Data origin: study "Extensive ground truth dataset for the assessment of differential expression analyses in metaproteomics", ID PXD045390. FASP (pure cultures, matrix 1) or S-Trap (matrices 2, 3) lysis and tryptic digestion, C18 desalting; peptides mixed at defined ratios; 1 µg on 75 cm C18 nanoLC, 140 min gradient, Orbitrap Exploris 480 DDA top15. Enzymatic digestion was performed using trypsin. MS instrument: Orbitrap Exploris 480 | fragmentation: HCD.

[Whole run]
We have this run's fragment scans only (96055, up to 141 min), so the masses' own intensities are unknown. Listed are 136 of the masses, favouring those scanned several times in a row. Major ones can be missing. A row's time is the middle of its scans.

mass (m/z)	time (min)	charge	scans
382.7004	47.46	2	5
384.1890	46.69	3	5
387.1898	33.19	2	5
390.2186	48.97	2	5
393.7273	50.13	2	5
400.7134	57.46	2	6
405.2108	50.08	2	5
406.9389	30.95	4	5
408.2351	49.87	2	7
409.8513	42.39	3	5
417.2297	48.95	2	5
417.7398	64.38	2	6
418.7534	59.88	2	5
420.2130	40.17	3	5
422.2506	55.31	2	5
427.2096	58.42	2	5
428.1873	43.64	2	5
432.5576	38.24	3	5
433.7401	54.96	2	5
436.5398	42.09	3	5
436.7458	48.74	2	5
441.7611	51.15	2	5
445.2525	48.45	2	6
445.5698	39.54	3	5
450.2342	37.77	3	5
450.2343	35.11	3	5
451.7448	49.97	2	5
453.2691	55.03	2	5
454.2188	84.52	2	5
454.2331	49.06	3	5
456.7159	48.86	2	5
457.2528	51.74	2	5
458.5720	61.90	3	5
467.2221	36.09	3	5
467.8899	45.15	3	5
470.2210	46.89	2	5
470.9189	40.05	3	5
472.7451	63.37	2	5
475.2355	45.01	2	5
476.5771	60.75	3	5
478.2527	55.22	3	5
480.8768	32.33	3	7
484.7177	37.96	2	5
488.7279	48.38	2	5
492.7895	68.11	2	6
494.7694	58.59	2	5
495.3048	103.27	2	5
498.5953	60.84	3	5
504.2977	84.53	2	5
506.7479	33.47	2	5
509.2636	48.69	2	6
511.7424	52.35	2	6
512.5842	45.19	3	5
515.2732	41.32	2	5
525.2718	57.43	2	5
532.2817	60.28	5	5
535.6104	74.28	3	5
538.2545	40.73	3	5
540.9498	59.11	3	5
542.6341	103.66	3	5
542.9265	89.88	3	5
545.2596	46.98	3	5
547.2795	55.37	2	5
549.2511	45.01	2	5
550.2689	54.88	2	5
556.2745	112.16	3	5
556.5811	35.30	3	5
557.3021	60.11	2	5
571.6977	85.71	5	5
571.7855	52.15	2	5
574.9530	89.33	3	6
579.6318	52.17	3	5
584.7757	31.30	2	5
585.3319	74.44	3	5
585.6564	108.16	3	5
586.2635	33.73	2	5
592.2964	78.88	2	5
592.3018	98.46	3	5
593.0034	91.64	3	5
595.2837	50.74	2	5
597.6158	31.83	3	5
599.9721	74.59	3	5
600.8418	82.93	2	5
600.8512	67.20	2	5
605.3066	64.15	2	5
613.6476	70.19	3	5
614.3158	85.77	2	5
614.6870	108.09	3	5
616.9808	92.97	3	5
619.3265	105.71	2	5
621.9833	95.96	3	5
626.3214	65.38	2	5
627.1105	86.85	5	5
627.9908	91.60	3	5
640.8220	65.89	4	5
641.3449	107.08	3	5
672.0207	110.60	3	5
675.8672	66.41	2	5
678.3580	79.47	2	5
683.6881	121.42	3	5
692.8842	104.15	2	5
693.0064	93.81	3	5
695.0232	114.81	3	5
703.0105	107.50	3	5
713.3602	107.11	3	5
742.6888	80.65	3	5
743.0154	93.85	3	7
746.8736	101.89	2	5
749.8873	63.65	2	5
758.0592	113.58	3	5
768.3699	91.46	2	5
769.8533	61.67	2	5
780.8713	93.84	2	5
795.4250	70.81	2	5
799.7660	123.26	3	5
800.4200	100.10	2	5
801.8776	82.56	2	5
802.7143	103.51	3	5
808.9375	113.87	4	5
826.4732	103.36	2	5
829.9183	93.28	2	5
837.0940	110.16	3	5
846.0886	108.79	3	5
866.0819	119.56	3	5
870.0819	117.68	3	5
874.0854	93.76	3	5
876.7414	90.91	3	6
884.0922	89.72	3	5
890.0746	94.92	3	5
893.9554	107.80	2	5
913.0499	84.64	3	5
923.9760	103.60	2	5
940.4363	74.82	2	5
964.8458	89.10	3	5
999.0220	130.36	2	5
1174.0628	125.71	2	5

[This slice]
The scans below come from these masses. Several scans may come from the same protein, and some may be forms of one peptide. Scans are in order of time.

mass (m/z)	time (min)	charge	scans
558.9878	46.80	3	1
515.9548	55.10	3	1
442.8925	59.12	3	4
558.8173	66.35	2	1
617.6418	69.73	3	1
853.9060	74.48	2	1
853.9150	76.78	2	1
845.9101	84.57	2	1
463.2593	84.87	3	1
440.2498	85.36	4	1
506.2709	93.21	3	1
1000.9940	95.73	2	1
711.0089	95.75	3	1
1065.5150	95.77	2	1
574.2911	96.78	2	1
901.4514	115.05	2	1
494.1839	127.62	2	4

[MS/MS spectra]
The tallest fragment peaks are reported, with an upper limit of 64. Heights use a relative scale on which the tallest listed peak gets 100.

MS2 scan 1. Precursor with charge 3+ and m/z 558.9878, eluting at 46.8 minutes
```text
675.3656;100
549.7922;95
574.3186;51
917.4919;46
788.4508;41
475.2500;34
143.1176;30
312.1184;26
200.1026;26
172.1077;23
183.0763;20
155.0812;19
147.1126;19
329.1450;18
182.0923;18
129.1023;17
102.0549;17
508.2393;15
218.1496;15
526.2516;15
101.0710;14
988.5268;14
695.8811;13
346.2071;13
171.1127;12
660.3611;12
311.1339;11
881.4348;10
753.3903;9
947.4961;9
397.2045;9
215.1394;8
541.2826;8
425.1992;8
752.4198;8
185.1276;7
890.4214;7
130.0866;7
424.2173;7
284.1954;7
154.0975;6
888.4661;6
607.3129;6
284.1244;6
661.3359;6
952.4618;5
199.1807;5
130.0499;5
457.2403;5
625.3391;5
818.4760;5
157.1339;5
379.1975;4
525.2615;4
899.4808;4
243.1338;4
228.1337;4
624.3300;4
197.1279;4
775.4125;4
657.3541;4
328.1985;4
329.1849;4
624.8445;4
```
Top candidate: GIIAASTLEGGKETAKK with an M+1 precursor
Confidence: 85%
Assignments: 102.0549 = imm. E; 129.1023 = y1-H2O; 130.0866 = y1-NH3; 143.1176 = a2; 147.1126 = y1; 171.1127 = b2; 284.1954 = b3; 624.8445 = y12^2+; 660.3611 = y13^2+; 695.8811 = y14^2+; 752.4198 = y15^2+; 818.4760 = y8

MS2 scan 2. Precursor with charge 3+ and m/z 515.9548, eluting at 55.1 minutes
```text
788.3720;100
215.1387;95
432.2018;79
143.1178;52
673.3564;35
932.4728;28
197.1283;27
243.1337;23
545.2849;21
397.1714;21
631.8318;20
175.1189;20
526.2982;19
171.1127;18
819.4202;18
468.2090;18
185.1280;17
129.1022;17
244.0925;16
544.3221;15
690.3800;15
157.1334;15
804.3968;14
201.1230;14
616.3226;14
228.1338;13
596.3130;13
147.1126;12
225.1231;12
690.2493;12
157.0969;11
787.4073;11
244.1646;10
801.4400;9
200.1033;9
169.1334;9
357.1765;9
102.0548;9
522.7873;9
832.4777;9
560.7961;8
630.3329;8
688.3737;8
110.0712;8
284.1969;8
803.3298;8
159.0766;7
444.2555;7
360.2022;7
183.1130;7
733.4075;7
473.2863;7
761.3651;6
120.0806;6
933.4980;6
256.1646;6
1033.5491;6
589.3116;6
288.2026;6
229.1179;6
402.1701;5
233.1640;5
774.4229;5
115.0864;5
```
Top candidate: GIIAASTLEGGKETAK
Confidence: 99%
Assignments: 102.0548 = imm. E; 129.1022 = y1-H2O; 143.1178 = a2; 147.1126 = y1; 171.1127 = b2; 201.1230 = y2-NH3; 244.0925 = int(EGG); 256.1646 = int(IAA); 284.1969 = b3; 357.1765 = int(LEGG); 560.7961 = y11^2+; 596.3130 = y12^2+; 631.8318 = y13^2+; 673.3564 = y7-NH3; 688.3737 = y14^2+; 690.3800 = y7; 819.4202 = y8; 1033.5491 = y10
Probably co-isolated: VGAMEAIANR/2 at m/z 516.27, with 157.0969 = b2; 175.1189 = y1; 228.1338 = b3; 473.2863 = y4; 544.3221 = y5; 804.3968 = y7

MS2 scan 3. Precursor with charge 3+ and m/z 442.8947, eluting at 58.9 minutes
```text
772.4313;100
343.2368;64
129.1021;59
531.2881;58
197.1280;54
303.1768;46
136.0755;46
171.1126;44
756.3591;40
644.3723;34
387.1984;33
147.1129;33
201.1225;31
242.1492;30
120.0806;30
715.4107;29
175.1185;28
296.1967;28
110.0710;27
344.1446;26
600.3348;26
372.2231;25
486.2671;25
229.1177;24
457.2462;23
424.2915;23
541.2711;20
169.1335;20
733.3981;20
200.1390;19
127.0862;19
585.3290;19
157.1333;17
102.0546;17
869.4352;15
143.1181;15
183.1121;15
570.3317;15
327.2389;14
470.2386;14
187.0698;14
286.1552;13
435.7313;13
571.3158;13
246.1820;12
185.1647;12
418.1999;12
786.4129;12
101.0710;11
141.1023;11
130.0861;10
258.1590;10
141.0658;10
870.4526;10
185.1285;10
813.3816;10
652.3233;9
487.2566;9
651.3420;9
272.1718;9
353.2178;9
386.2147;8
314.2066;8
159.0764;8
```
Top candidate: LDDLLSQAGEHK with an M+1 precursor
Confidence: 99%
Assignments: 101.0710 = imm. Q; 102.0546 = imm. E; 110.0710 = imm. H; 129.1021 = y1-H2O; 130.0861 = y1-NH3; 147.1129 = y1; 201.1225 = a2; 229.1177 = b2; 344.1446 = b3; 470.2386 = y4; 541.2711 = y5; 756.3591 = y7; 869.4352 = y8

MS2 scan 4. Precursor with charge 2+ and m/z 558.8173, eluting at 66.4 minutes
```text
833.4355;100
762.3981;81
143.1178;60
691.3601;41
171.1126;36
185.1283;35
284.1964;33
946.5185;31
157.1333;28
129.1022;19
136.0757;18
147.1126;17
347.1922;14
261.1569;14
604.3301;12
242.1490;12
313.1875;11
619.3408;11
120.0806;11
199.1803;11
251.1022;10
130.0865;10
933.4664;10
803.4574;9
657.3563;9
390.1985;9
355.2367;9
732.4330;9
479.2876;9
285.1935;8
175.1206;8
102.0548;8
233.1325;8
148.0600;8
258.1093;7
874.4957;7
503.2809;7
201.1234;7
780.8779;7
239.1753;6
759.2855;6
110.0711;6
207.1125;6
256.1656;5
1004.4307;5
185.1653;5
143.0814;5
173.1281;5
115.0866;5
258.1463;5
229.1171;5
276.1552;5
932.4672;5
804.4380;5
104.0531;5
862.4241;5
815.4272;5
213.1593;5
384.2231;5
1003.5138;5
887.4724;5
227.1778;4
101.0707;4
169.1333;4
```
Relative to scan 2, this peptide measures about 429.22 Da lighter. Recurring here: scan 2's b2, b3 and y1. Shifted by that mass: scan 2's y7 to 261.1569 (y3 here), y8 to 390.1985 (y4 here), y10 to 604.3301 (y6 here).
Top candidate: GIIAASTLEGGK
Confidence: 99%
Assignments: 102.0548 = imm. E; 115.0866 = int(AA-CO); 129.1022 = y1-H2O; 130.0865 = y1-NH3; 143.0814 = int(AA); 143.1178 = a2; 147.1126 = y1; 157.1333 = int(IA-CO); 171.1126 = b2; 185.1283 = int(IA); 256.1656 = int(IAA); 261.1569 = y3; 284.1964 = b3; 355.2367 = b4; 390.1985 = y4; 503.2809 = y5; 604.3301 = y6; 691.3601 = y7; 762.3981 = y8; 815.4272 = y9-H2O; 833.4355 = y9; 946.5185 = y10

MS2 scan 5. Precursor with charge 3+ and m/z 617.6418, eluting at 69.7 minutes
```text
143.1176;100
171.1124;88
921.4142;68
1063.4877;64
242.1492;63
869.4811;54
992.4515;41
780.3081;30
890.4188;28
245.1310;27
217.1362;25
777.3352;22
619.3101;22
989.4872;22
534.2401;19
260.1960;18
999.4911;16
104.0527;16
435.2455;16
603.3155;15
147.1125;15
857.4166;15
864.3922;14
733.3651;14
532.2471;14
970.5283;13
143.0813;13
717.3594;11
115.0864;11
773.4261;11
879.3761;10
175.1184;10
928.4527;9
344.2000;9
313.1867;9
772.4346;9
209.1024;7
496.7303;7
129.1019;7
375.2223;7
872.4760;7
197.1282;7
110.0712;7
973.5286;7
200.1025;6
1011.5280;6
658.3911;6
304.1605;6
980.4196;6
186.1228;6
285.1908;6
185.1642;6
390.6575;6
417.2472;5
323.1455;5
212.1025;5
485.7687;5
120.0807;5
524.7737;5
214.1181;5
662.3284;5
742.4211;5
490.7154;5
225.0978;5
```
Top candidate: HAGGPNMDVTPNQIIER with an M+2 precursor
Confidence: 99%
Assignments: 104.0527 = imm. M; 110.0712 = imm. H; 175.1184 = y1; 209.1024 = b2; 212.1025 = int(GGP); 304.1605 = y2; 323.1455 = b4; 390.6575 = b8^2+; 417.2472 = y3; 435.2455 = y7^2+; 485.7687 = y8^2+; 490.7154 = b10^2+; 534.2401 = b6; 658.3911 = y5; 772.4346 = y6; 780.3081 = b8; 869.4811 = y7; 879.3761 = b9; 970.5283 = y8; 980.4196 = b10

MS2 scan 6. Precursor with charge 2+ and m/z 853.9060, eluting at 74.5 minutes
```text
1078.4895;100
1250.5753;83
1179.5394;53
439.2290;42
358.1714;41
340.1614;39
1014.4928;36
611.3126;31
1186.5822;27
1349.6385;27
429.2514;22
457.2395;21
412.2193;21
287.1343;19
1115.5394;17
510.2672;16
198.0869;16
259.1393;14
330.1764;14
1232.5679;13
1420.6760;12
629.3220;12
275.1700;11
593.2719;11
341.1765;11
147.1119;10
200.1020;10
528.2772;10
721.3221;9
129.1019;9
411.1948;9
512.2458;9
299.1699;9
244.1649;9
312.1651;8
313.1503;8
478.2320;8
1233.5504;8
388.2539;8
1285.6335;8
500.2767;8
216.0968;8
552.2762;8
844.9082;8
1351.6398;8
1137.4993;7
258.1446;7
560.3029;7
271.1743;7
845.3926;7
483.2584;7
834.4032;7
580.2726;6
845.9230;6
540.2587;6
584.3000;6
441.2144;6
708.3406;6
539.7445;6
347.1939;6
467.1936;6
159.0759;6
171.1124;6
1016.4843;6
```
Top candidate: GTGAAVATPM[Oxidation]LQDMAEK
Confidence: 99%
Assignments: 129.1019 = y1-H2O; 147.1119 = y1; 159.0759 = b2; 171.1124 = int(AV); 198.0869 = b3-H2O; 200.1020 = int(GAA); 216.0968 = b3; 258.1446 = y2-H2O; 259.1393 = a4; 287.1343 = b4; 299.1699 = int(GAAV); 330.1764 = a5; 340.1614 = b5-H2O; 347.1939 = y3; 358.1714 = b5; 439.2290 = b6-H2O; 457.2395 = b6; 478.2320 = y4; 510.2672 = b7-H2O; 528.2772 = b7; 539.7445 = y9^2+; 611.3126 = b8-H2O; 629.3220 = b8; 721.3221 = y6; 834.4032 = y7; 844.9082 = prec-H2O^2+; 845.3926 = prec-NH3^2+; 1014.4928 = y9-CH4SO; 1078.4895 = y9; 1115.5394 = y10-CH4SO; 1179.5394 = y10; 1186.5822 = y11-CH4SO; 1232.5679 = y11-H2O; 1233.5504 = y11-NH3; 1250.5753 = y11; 1349.6385 = y12; 1420.6760 = y13

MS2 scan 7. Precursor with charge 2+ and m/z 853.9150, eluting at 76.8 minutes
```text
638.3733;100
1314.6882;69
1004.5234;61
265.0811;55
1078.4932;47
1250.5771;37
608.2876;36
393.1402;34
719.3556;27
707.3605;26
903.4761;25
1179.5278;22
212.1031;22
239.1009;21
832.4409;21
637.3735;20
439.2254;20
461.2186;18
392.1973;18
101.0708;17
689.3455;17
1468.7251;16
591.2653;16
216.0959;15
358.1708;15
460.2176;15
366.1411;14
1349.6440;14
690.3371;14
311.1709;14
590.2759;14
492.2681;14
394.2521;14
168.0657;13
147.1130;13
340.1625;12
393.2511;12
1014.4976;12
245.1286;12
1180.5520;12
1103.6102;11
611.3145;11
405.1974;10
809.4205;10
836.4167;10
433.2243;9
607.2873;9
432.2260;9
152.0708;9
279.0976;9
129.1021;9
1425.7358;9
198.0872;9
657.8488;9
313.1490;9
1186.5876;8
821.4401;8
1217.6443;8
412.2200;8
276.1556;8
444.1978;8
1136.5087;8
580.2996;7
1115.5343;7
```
The same precursor as scan 6, but 2 min later. A modification may sit on another residue here, which would move the fragments between the two sites. Shared peaks include scan 6's b3, b5, y1, y9, y10, y11 and y12.
Top candidate: GTGAAVATPMLQDM[Oxidation]AEK
Confidence: 50%
Other contenders: GTGAAVATPM[Oxidation]LQDMAEK, probability 40%
Positional isomers that this scan does not fully resolve.
Assignments (first sequence): 101.0708 = imm. Q; 129.1021 = y1-H2O; 147.1130 = y1; 198.0872 = b3-H2O; 216.0959 = b3; 276.1556 = y2; 340.1625 = b5-H2O; 358.1708 = b5; 439.2254 = b6-H2O; 590.2759 = y10^2+; 611.3145 = b8-H2O; 1014.4976 = y9-CH4SO; 1078.4932 = y9; 1115.5343 = y10-CH4SO; 1179.5278 = y10; 1250.5771 = y11; 1349.6440 = y12

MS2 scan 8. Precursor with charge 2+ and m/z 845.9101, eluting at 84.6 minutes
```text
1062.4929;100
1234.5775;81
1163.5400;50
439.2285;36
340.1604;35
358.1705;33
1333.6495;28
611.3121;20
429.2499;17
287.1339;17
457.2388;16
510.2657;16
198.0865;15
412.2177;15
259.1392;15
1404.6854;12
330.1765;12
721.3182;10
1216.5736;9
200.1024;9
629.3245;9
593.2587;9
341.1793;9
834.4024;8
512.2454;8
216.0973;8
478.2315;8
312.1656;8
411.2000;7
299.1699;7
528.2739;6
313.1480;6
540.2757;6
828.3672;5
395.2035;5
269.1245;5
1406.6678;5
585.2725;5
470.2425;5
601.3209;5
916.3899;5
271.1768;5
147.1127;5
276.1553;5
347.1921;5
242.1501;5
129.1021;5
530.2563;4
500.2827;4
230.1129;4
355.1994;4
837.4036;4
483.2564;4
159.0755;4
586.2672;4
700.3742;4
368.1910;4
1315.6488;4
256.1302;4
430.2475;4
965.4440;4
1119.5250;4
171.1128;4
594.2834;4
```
Compared with scan 6, this peptide measures about 15.99 Da lighter. Recurring here: scan 6's b6, b7, b8, y1, y3, y4, y6 and y7. Moved by the same mass: scan 6's y9 to 1062.4929, y10 to 1163.5400, y11 to 1234.5775, y12 to 1333.6495, y13 to 1404.6854.
Top candidate: GTGAAVATPMLQDMAEK
Confidence: 99%
Assignments: 129.1021 = y1-H2O; 147.1127 = y1; 159.0755 = b2; 171.1128 = int(AV); 198.0865 = b3-H2O; 200.1024 = int(GAA); 216.0973 = b3; 230.1129 = int(TGA); 242.1501 = int(LQ); 259.1392 = a4; 269.1245 = b4-H2O; 276.1553 = y2; 287.1339 = b4; 299.1699 = int(GAAV); 330.1765 = a5; 340.1604 = b5-H2O; 347.1921 = y3; 358.1705 = b5; 439.2285 = b6-H2O; 457.2388 = b6; 470.2425 = int(PMLQ); 478.2315 = y4; 500.2827 = a7; 510.2657 = b7-H2O; 528.2739 = b7; 585.2725 = int(PMLQD); 593.2587 = y5; 611.3121 = b8-H2O; 629.3245 = b8; 721.3182 = y6; 834.4024 = y7; 837.4036 = prec-NH3^2+; 965.4440 = y8; 1062.4929 = y9; 1163.5400 = y10; 1216.5736 = y11-H2O; 1234.5775 = y11; 1333.6495 = y12; 1404.6854 = y13

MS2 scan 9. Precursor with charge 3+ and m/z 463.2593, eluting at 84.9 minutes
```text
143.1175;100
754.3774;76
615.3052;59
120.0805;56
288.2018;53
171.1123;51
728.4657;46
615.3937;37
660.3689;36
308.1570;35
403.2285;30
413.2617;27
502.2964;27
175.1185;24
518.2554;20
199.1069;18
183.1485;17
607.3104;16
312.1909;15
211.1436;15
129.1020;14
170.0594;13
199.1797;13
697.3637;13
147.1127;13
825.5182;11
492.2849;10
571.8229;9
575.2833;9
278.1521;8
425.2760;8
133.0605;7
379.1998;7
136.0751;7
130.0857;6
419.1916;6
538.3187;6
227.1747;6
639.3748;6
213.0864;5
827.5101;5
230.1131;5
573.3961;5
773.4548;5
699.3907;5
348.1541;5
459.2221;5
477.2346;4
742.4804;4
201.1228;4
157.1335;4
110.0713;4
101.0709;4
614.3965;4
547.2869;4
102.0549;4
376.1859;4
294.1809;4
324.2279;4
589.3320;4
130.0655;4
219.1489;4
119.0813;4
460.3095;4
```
Top candidate: LKEAFAIPDLDR
Confidence: 98%
Assignments: 102.0549 = imm. E; 120.0805 = imm. F; 175.1185 = y1; 308.1570 = y5^2+; 348.1541 = int(EAF); 403.2285 = y3; 419.1916 = int(EAFA); 518.2554 = y4; 589.3320 = b5; 615.3052 = y5; 660.3689 = b6; 773.4548 = b7
Probably co-isolated: AVFDLTMK/2 at m/z 462.75, with 147.1127 = y1; 171.1123 = b2; 278.1521 = y2; 379.1998 = y3; 492.2849 = y4; 607.3104 = y5; 754.3774 = y6

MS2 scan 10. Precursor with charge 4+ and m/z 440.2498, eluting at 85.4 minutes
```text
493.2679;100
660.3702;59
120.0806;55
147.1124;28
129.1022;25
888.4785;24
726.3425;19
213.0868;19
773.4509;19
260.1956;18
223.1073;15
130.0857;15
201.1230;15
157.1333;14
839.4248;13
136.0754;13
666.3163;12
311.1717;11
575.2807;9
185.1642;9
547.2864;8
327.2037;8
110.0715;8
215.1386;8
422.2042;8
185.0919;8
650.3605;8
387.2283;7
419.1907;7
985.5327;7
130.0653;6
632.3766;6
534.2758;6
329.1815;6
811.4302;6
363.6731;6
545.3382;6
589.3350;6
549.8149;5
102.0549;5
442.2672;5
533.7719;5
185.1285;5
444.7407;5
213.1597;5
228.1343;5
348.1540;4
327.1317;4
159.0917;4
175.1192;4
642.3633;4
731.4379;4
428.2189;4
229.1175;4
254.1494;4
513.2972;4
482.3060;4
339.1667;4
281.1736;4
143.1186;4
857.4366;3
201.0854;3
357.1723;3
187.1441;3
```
Compared with scan 9, this peptide measures about 370.21 Da heavier. Recurring here: that scan's b5, b6 and b7. Moved by the same mass: that scan's y1 to 545.3382 (y4 here), y4 to 888.4785 (y7 here).
Top candidate: LKEAFAIPDLDREIK
Confidence: 99%
Assignments: 102.0549 = imm. E; 120.0806 = imm. F; 129.1022 = y1-H2O; 130.0857 = y1-NH3; 147.1124 = y1; 157.1333 = int(AI-CO); 185.0919 = int(PD-CO); 185.1285 = int(AI); 201.0854 = int(EA); 201.1230 = int(DL-CO); 213.0868 = int(PD); 229.1175 = int(DL); 260.1956 = y2; 329.1815 = y8^3+; 348.1540 = int(EAF); 387.2283 = b7^2+; 419.1907 = int(EAFA); 442.2672 = b4; 444.7407 = y7^2+; 493.2679 = b9^2+; 545.3382 = y4; 549.8149 = b10^2+; 589.3350 = b5; 632.3766 = a6; 642.3633 = b6-H2O; 660.3702 = b6; 726.3425 = int(PDLDRE); 773.4509 = b7; 888.4785 = y7; 985.5327 = b9

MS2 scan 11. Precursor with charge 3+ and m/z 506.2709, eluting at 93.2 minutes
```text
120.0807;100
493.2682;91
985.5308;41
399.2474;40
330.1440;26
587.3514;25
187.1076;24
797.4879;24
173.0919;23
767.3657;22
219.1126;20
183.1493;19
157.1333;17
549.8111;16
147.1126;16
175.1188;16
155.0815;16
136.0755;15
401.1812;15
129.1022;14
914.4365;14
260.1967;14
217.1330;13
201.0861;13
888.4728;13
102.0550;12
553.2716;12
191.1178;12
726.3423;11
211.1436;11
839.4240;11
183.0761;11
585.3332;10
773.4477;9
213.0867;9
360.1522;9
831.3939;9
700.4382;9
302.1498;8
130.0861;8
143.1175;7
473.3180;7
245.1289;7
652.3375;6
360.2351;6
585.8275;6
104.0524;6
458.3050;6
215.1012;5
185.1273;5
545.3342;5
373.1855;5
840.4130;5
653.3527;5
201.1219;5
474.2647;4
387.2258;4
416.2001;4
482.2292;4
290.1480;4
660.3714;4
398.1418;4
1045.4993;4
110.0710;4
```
Relative to scan 10, the neutral mass is about 241.18 Da lighter. Shared peaks include that scan's y1, y2, y4 and y7. Shifted by that mass: that scan's b4 to 201.0861 (b2 here).
Top candidate: EAFAIPDLDREIK
Confidence: 99%
Assignments: 102.0550 = a1; 120.0807 = imm. F; 129.1022 = y1-H2O; 130.0861 = y1-NH3; 147.1126 = y1; 157.1333 = int(AI-CO); 173.0919 = a2; 183.0761 = b2-H2O; 183.1493 = int(IP-CO); 185.1273 = int(AI); 191.1178 = int(AF-CO); 201.0861 = b2; 211.1436 = int(IP); 213.0867 = int(PD); 219.1126 = int(AF); 260.1967 = y2; 290.1480 = int(AFA); 330.1440 = b3-H2O; 387.2258 = y6^2+; 401.1812 = b4-H2O; 493.2682 = y8^2+; 545.3342 = y4; 549.8111 = y9^2+; 585.3332 = y10^2+; 660.3714 = y5; 726.3423 = b7-H2O; 773.4477 = y6; 839.4240 = b8-H2O; 888.4728 = y7; 985.5308 = y8

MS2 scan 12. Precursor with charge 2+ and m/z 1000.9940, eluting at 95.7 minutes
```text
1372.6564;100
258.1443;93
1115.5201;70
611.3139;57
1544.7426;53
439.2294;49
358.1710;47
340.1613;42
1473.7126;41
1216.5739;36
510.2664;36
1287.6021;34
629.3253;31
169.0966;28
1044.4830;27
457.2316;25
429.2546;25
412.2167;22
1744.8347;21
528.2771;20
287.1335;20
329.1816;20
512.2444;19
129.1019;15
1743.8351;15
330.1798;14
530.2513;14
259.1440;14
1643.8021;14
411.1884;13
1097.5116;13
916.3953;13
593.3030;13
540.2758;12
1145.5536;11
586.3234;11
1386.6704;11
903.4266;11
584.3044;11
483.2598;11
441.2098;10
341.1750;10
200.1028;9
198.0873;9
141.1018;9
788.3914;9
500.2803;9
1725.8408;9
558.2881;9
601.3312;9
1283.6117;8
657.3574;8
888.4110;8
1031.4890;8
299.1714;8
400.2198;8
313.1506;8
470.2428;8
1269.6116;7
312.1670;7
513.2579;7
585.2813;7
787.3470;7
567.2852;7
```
Against scan 8, this peptide measures about 310.17 Da heavier. Recurring here: that scan's b4, b5, b6, b7 and b8. Moved by the same mass: that scan's y2 to 586.3234 (y6 here), y3 to 657.3574 (y7 here), y4 to 788.3914 (y8 here), y5 to 903.4266 (y9 here), y6 to 1031.4890 (y10 here).
Top candidate: GTGAAVATPMLQDMAEKAPAA
Confidence: 99%
Assignments: 141.1018 = int(AP-CO); 169.0966 = int(AP); 198.0873 = b3-H2O; 200.1028 = int(GAA); 258.1443 = y3; 287.1335 = b4; 299.1714 = int(GAAV); 329.1816 = y4; 340.1613 = b5-H2O; 358.1710 = b5; 400.2198 = int(AEKA); 439.2294 = b6-H2O; 457.2316 = b6; 470.2428 = int(PMLQ); 500.2803 = a7; 510.2664 = b7-H2O; 528.2771 = b7; 586.3234 = y6; 601.3312 = a8; 611.3139 = b8-H2O; 629.3253 = b8; 657.3574 = y7; 788.3914 = y8; 903.4266 = y9; 1031.4890 = y10; 1372.6564 = y13; 1473.7126 = y14; 1544.7426 = y15; 1643.8021 = y16; 1725.8408 = b18-H2O; 1743.8351 = b18; 1744.8347 = b18 isotope

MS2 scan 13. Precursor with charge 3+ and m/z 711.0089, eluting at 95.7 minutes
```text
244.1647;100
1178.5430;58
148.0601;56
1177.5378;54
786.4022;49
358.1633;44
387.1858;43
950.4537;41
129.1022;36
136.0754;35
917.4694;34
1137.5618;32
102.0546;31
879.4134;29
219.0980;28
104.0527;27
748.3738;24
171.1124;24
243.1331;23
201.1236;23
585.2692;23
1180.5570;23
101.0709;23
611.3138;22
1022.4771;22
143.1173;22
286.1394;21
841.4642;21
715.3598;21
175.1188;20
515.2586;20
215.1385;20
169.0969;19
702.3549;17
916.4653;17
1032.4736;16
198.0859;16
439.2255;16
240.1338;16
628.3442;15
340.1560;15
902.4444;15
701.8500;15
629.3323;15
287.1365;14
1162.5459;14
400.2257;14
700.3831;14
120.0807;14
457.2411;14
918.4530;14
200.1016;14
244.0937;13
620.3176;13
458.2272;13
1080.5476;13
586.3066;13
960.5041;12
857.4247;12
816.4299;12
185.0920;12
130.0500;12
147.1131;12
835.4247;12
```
Top candidate: GTGAAVATPMLQDMAEKAPAAE with an M+1 precursor
Confidence: 80%
Other contenders: GTGAAVATPMLQ[Deamidated]DMAEKAPAAE, probability 20%
Deamidation and a 13C precursor both add about 1 Da.
Assignments (first sequence): 101.0709 = imm. Q; 102.0546 = imm. E; 104.0527 = imm. M; 130.0500 = y1-H2O; 148.0601 = y1; 198.0859 = b3-H2O; 200.1016 = int(GAA); 219.0980 = y2; 240.1338 = int(APA); 287.1365 = b4; 340.1560 = b5-H2O; 387.1858 = y4; 439.2255 = b6-H2O; 457.2411 = b6; 458.2272 = y5; 585.2692 = int(PMLQD); 611.3138 = b8-H2O; 629.3323 = b8; 715.3598 = y7; 786.4022 = y8; 857.4247 = b10; 1032.4736 = y10; 1080.5476 = b12-H2O

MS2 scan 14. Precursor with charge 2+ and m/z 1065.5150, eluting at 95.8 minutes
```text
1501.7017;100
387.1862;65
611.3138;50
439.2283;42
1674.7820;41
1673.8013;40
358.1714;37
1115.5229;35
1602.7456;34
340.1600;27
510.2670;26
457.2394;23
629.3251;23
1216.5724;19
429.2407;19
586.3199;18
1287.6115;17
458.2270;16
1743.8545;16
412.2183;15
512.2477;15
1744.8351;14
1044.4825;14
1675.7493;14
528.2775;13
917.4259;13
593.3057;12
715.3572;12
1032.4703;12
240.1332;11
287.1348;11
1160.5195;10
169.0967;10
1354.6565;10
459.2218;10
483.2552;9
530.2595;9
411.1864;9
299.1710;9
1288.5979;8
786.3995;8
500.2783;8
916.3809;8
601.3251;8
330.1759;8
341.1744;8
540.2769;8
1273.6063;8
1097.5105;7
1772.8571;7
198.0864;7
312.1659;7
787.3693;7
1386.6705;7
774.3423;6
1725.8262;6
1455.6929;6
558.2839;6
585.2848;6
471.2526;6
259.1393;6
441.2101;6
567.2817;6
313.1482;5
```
Compared with scan 12, this peptide measures about 129.04 Da heavier. Recurring here: scan 12's b4, b5, b6, b7, b8 and b18. Moved by the same mass: scan 12's y3 to 387.1862 (y4 here), y4 to 458.2270 (y5 here), y6 to 715.3572 (y7 here), y7 to 786.3995 (y8 here), y9 to 1032.4703 (y10 here).
Top candidate: GTGAAVATPMLQDMAEKAPAAE
Confidence: 99%
Assignments: 169.0967 = int(AP); 198.0864 = b3-H2O; 240.1332 = int(APA); 259.1393 = a4; 287.1348 = b4; 299.1710 = int(GAAV); 330.1759 = a5; 340.1600 = b5-H2O; 358.1714 = b5; 387.1862 = y4; 439.2283 = b6-H2O; 457.2394 = b6; 458.2270 = y5; 510.2670 = b7-H2O; 528.2775 = b7; 586.3199 = y6; 611.3138 = b8-H2O; 629.3251 = b8; 715.3572 = y7; 786.3995 = y8; 1032.4703 = y10; 1160.5195 = y11; 1273.6063 = y12; 1501.7017 = y14; 1602.7456 = y15; 1673.8013 = y16; 1725.8262 = b18-H2O; 1743.8545 = b18; 1772.8571 = y17

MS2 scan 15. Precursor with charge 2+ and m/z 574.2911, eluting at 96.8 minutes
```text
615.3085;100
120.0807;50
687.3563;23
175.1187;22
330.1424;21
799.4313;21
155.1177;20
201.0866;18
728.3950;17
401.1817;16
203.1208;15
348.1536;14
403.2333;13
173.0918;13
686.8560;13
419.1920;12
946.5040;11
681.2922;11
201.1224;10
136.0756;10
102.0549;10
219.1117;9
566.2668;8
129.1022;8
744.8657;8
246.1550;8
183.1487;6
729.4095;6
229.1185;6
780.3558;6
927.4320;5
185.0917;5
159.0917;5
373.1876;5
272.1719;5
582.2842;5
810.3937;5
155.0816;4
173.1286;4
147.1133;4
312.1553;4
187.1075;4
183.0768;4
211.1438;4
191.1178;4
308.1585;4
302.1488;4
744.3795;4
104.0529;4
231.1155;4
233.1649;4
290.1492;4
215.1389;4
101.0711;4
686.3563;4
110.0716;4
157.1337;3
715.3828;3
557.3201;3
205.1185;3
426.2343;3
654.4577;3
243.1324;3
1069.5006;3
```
Top candidate: EAFAIPDLDR with an M+1 precursor
Confidence: 99%
Assignments: 102.0549 = a1; 120.0807 = imm. F; 173.0918 = a2; 175.1187 = y1; 183.0768 = b2-H2O; 183.1487 = int(IP-CO); 191.1178 = int(AF-CO); 201.0866 = b2; 201.1224 = int(DL-CO); 211.1438 = int(IP); 219.1117 = int(AF); 229.1185 = int(DL); 290.1492 = y2; 308.1585 = y5^2+; 330.1424 = b3-H2O; 348.1536 = b3; 401.1817 = b4-H2O; 403.2333 = y3; 419.1920 = b4; 615.3085 = y5; 728.3950 = y6; 799.4313 = y7; 946.5040 = y8

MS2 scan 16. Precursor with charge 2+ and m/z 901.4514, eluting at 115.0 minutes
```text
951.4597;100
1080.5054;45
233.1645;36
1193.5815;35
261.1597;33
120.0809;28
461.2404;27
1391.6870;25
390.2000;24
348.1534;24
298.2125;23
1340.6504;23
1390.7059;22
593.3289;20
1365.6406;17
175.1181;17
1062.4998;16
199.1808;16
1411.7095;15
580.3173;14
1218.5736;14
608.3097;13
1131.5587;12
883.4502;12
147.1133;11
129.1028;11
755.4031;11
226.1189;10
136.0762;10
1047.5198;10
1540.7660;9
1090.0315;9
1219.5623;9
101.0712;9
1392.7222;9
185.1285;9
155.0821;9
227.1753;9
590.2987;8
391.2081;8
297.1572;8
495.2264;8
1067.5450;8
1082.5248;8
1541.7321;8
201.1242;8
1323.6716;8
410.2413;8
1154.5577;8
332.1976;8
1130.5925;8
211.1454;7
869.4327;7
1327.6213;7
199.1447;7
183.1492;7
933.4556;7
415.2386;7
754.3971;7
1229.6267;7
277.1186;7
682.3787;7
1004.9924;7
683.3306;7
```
Top candidate: IFEAFLEPTC[Carbamidomethyl]PYSVK with an M+1 precursor
Confidence: 99%
Assignments: 120.0809 = imm. F; 129.1028 = y1-H2O; 136.0762 = imm. Y; 147.1133 = y1; 233.1645 = a2; 261.1597 = b2; 277.1186 = int(FE); 332.1976 = int(AFL); 348.1534 = int(FEA); 390.2000 = b3; 461.2404 = b4; 495.2264 = int(FEAF); 580.3173 = a5; 590.2987 = b5-H2O; 593.3289 = y5; 608.3097 = b5; 933.4556 = y8-H2O; 951.4597 = y8; 1062.4998 = y9-H2O; 1080.5054 = y9; 1193.5815 = y10; 1340.6504 = y11; 1411.7095 = y12

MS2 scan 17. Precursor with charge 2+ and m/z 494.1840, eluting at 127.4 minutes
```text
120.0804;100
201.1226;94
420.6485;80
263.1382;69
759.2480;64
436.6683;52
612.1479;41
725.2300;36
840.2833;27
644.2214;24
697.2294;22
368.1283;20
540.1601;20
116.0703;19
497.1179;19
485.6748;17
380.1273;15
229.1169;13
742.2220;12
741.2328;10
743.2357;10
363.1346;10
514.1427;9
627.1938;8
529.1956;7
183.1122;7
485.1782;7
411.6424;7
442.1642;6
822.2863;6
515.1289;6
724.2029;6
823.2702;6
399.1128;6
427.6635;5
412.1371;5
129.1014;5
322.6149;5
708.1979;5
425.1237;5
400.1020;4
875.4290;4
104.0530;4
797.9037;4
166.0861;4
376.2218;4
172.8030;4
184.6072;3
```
Top candidate: no peptide assigned

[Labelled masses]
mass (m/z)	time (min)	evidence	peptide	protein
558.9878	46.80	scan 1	GIIAASTLEGGKETAKK with an M+1 precursor	Uncharacterized protein (Q1MA93)
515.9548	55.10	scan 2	GIIAASTLEGGKETAK	Uncharacterized protein (Q1MA93)
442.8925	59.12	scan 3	LDDLLSQAGEHK with an M+1 precursor	Uncharacterized protein (Q1MA93)
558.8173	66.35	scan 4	GIIAASTLEGGK	Uncharacterized protein (Q1MA93)
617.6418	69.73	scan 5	HAGGPNMDVTPNQIIER with an M+2 precursor	Uncharacterized protein (Q1MA93)
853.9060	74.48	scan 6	GTGAAVATPM[Oxidation]LQDMAEK	rpoC
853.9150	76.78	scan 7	GTGAAVATPMLQDM[Oxidation]AEK (site uncertain)	rpoC
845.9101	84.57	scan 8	GTGAAVATPMLQDMAEK	rpoC
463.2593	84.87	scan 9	LKEAFAIPDLDR	Uncharacterized protein (Q1MA93)
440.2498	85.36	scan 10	LKEAFAIPDLDREIK	Uncharacterized protein (Q1MA93)
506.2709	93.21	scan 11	EAFAIPDLDREIK	Uncharacterized protein (Q1MA93)
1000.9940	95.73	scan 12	GTGAAVATPMLQDMAEKAPAA	rpoC
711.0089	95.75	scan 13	GTGAAVATPMLQDMAEKAPAAE with an M+1 precursor (uncertain)	rpoC
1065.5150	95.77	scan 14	GTGAAVATPMLQDMAEKAPAAE	rpoC
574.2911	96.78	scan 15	EAFAIPDLDR with an M+1 precursor	Uncharacterized protein (Q1MA93)
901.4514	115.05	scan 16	IFEAFLEPTC[Carbamidomethyl]PYSVK with an M+1 precursor	Uncharacterized protein (Q1MA93)
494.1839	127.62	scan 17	unlabelled	-

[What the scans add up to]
- Scans 1, 2, 3, 4, 5, 9, 10, 11, 15 and 16: 10 peptides of Uncharacterized protein (RL4663, Q1MA93, Rhizobium johnstonii). These scans cover residues 19-33, 38-49, 71-87, 104-120 and 129-143 of its 186 residues.
- Scans 6, 7, 8, 12, 13 and 14: 3 peptides of DNA-directed RNA polymerase subunit beta' (rpoC, Q1MIE8, Rhizobium johnstonii). These scans cover residues 1381-1402 of its 1402 residues.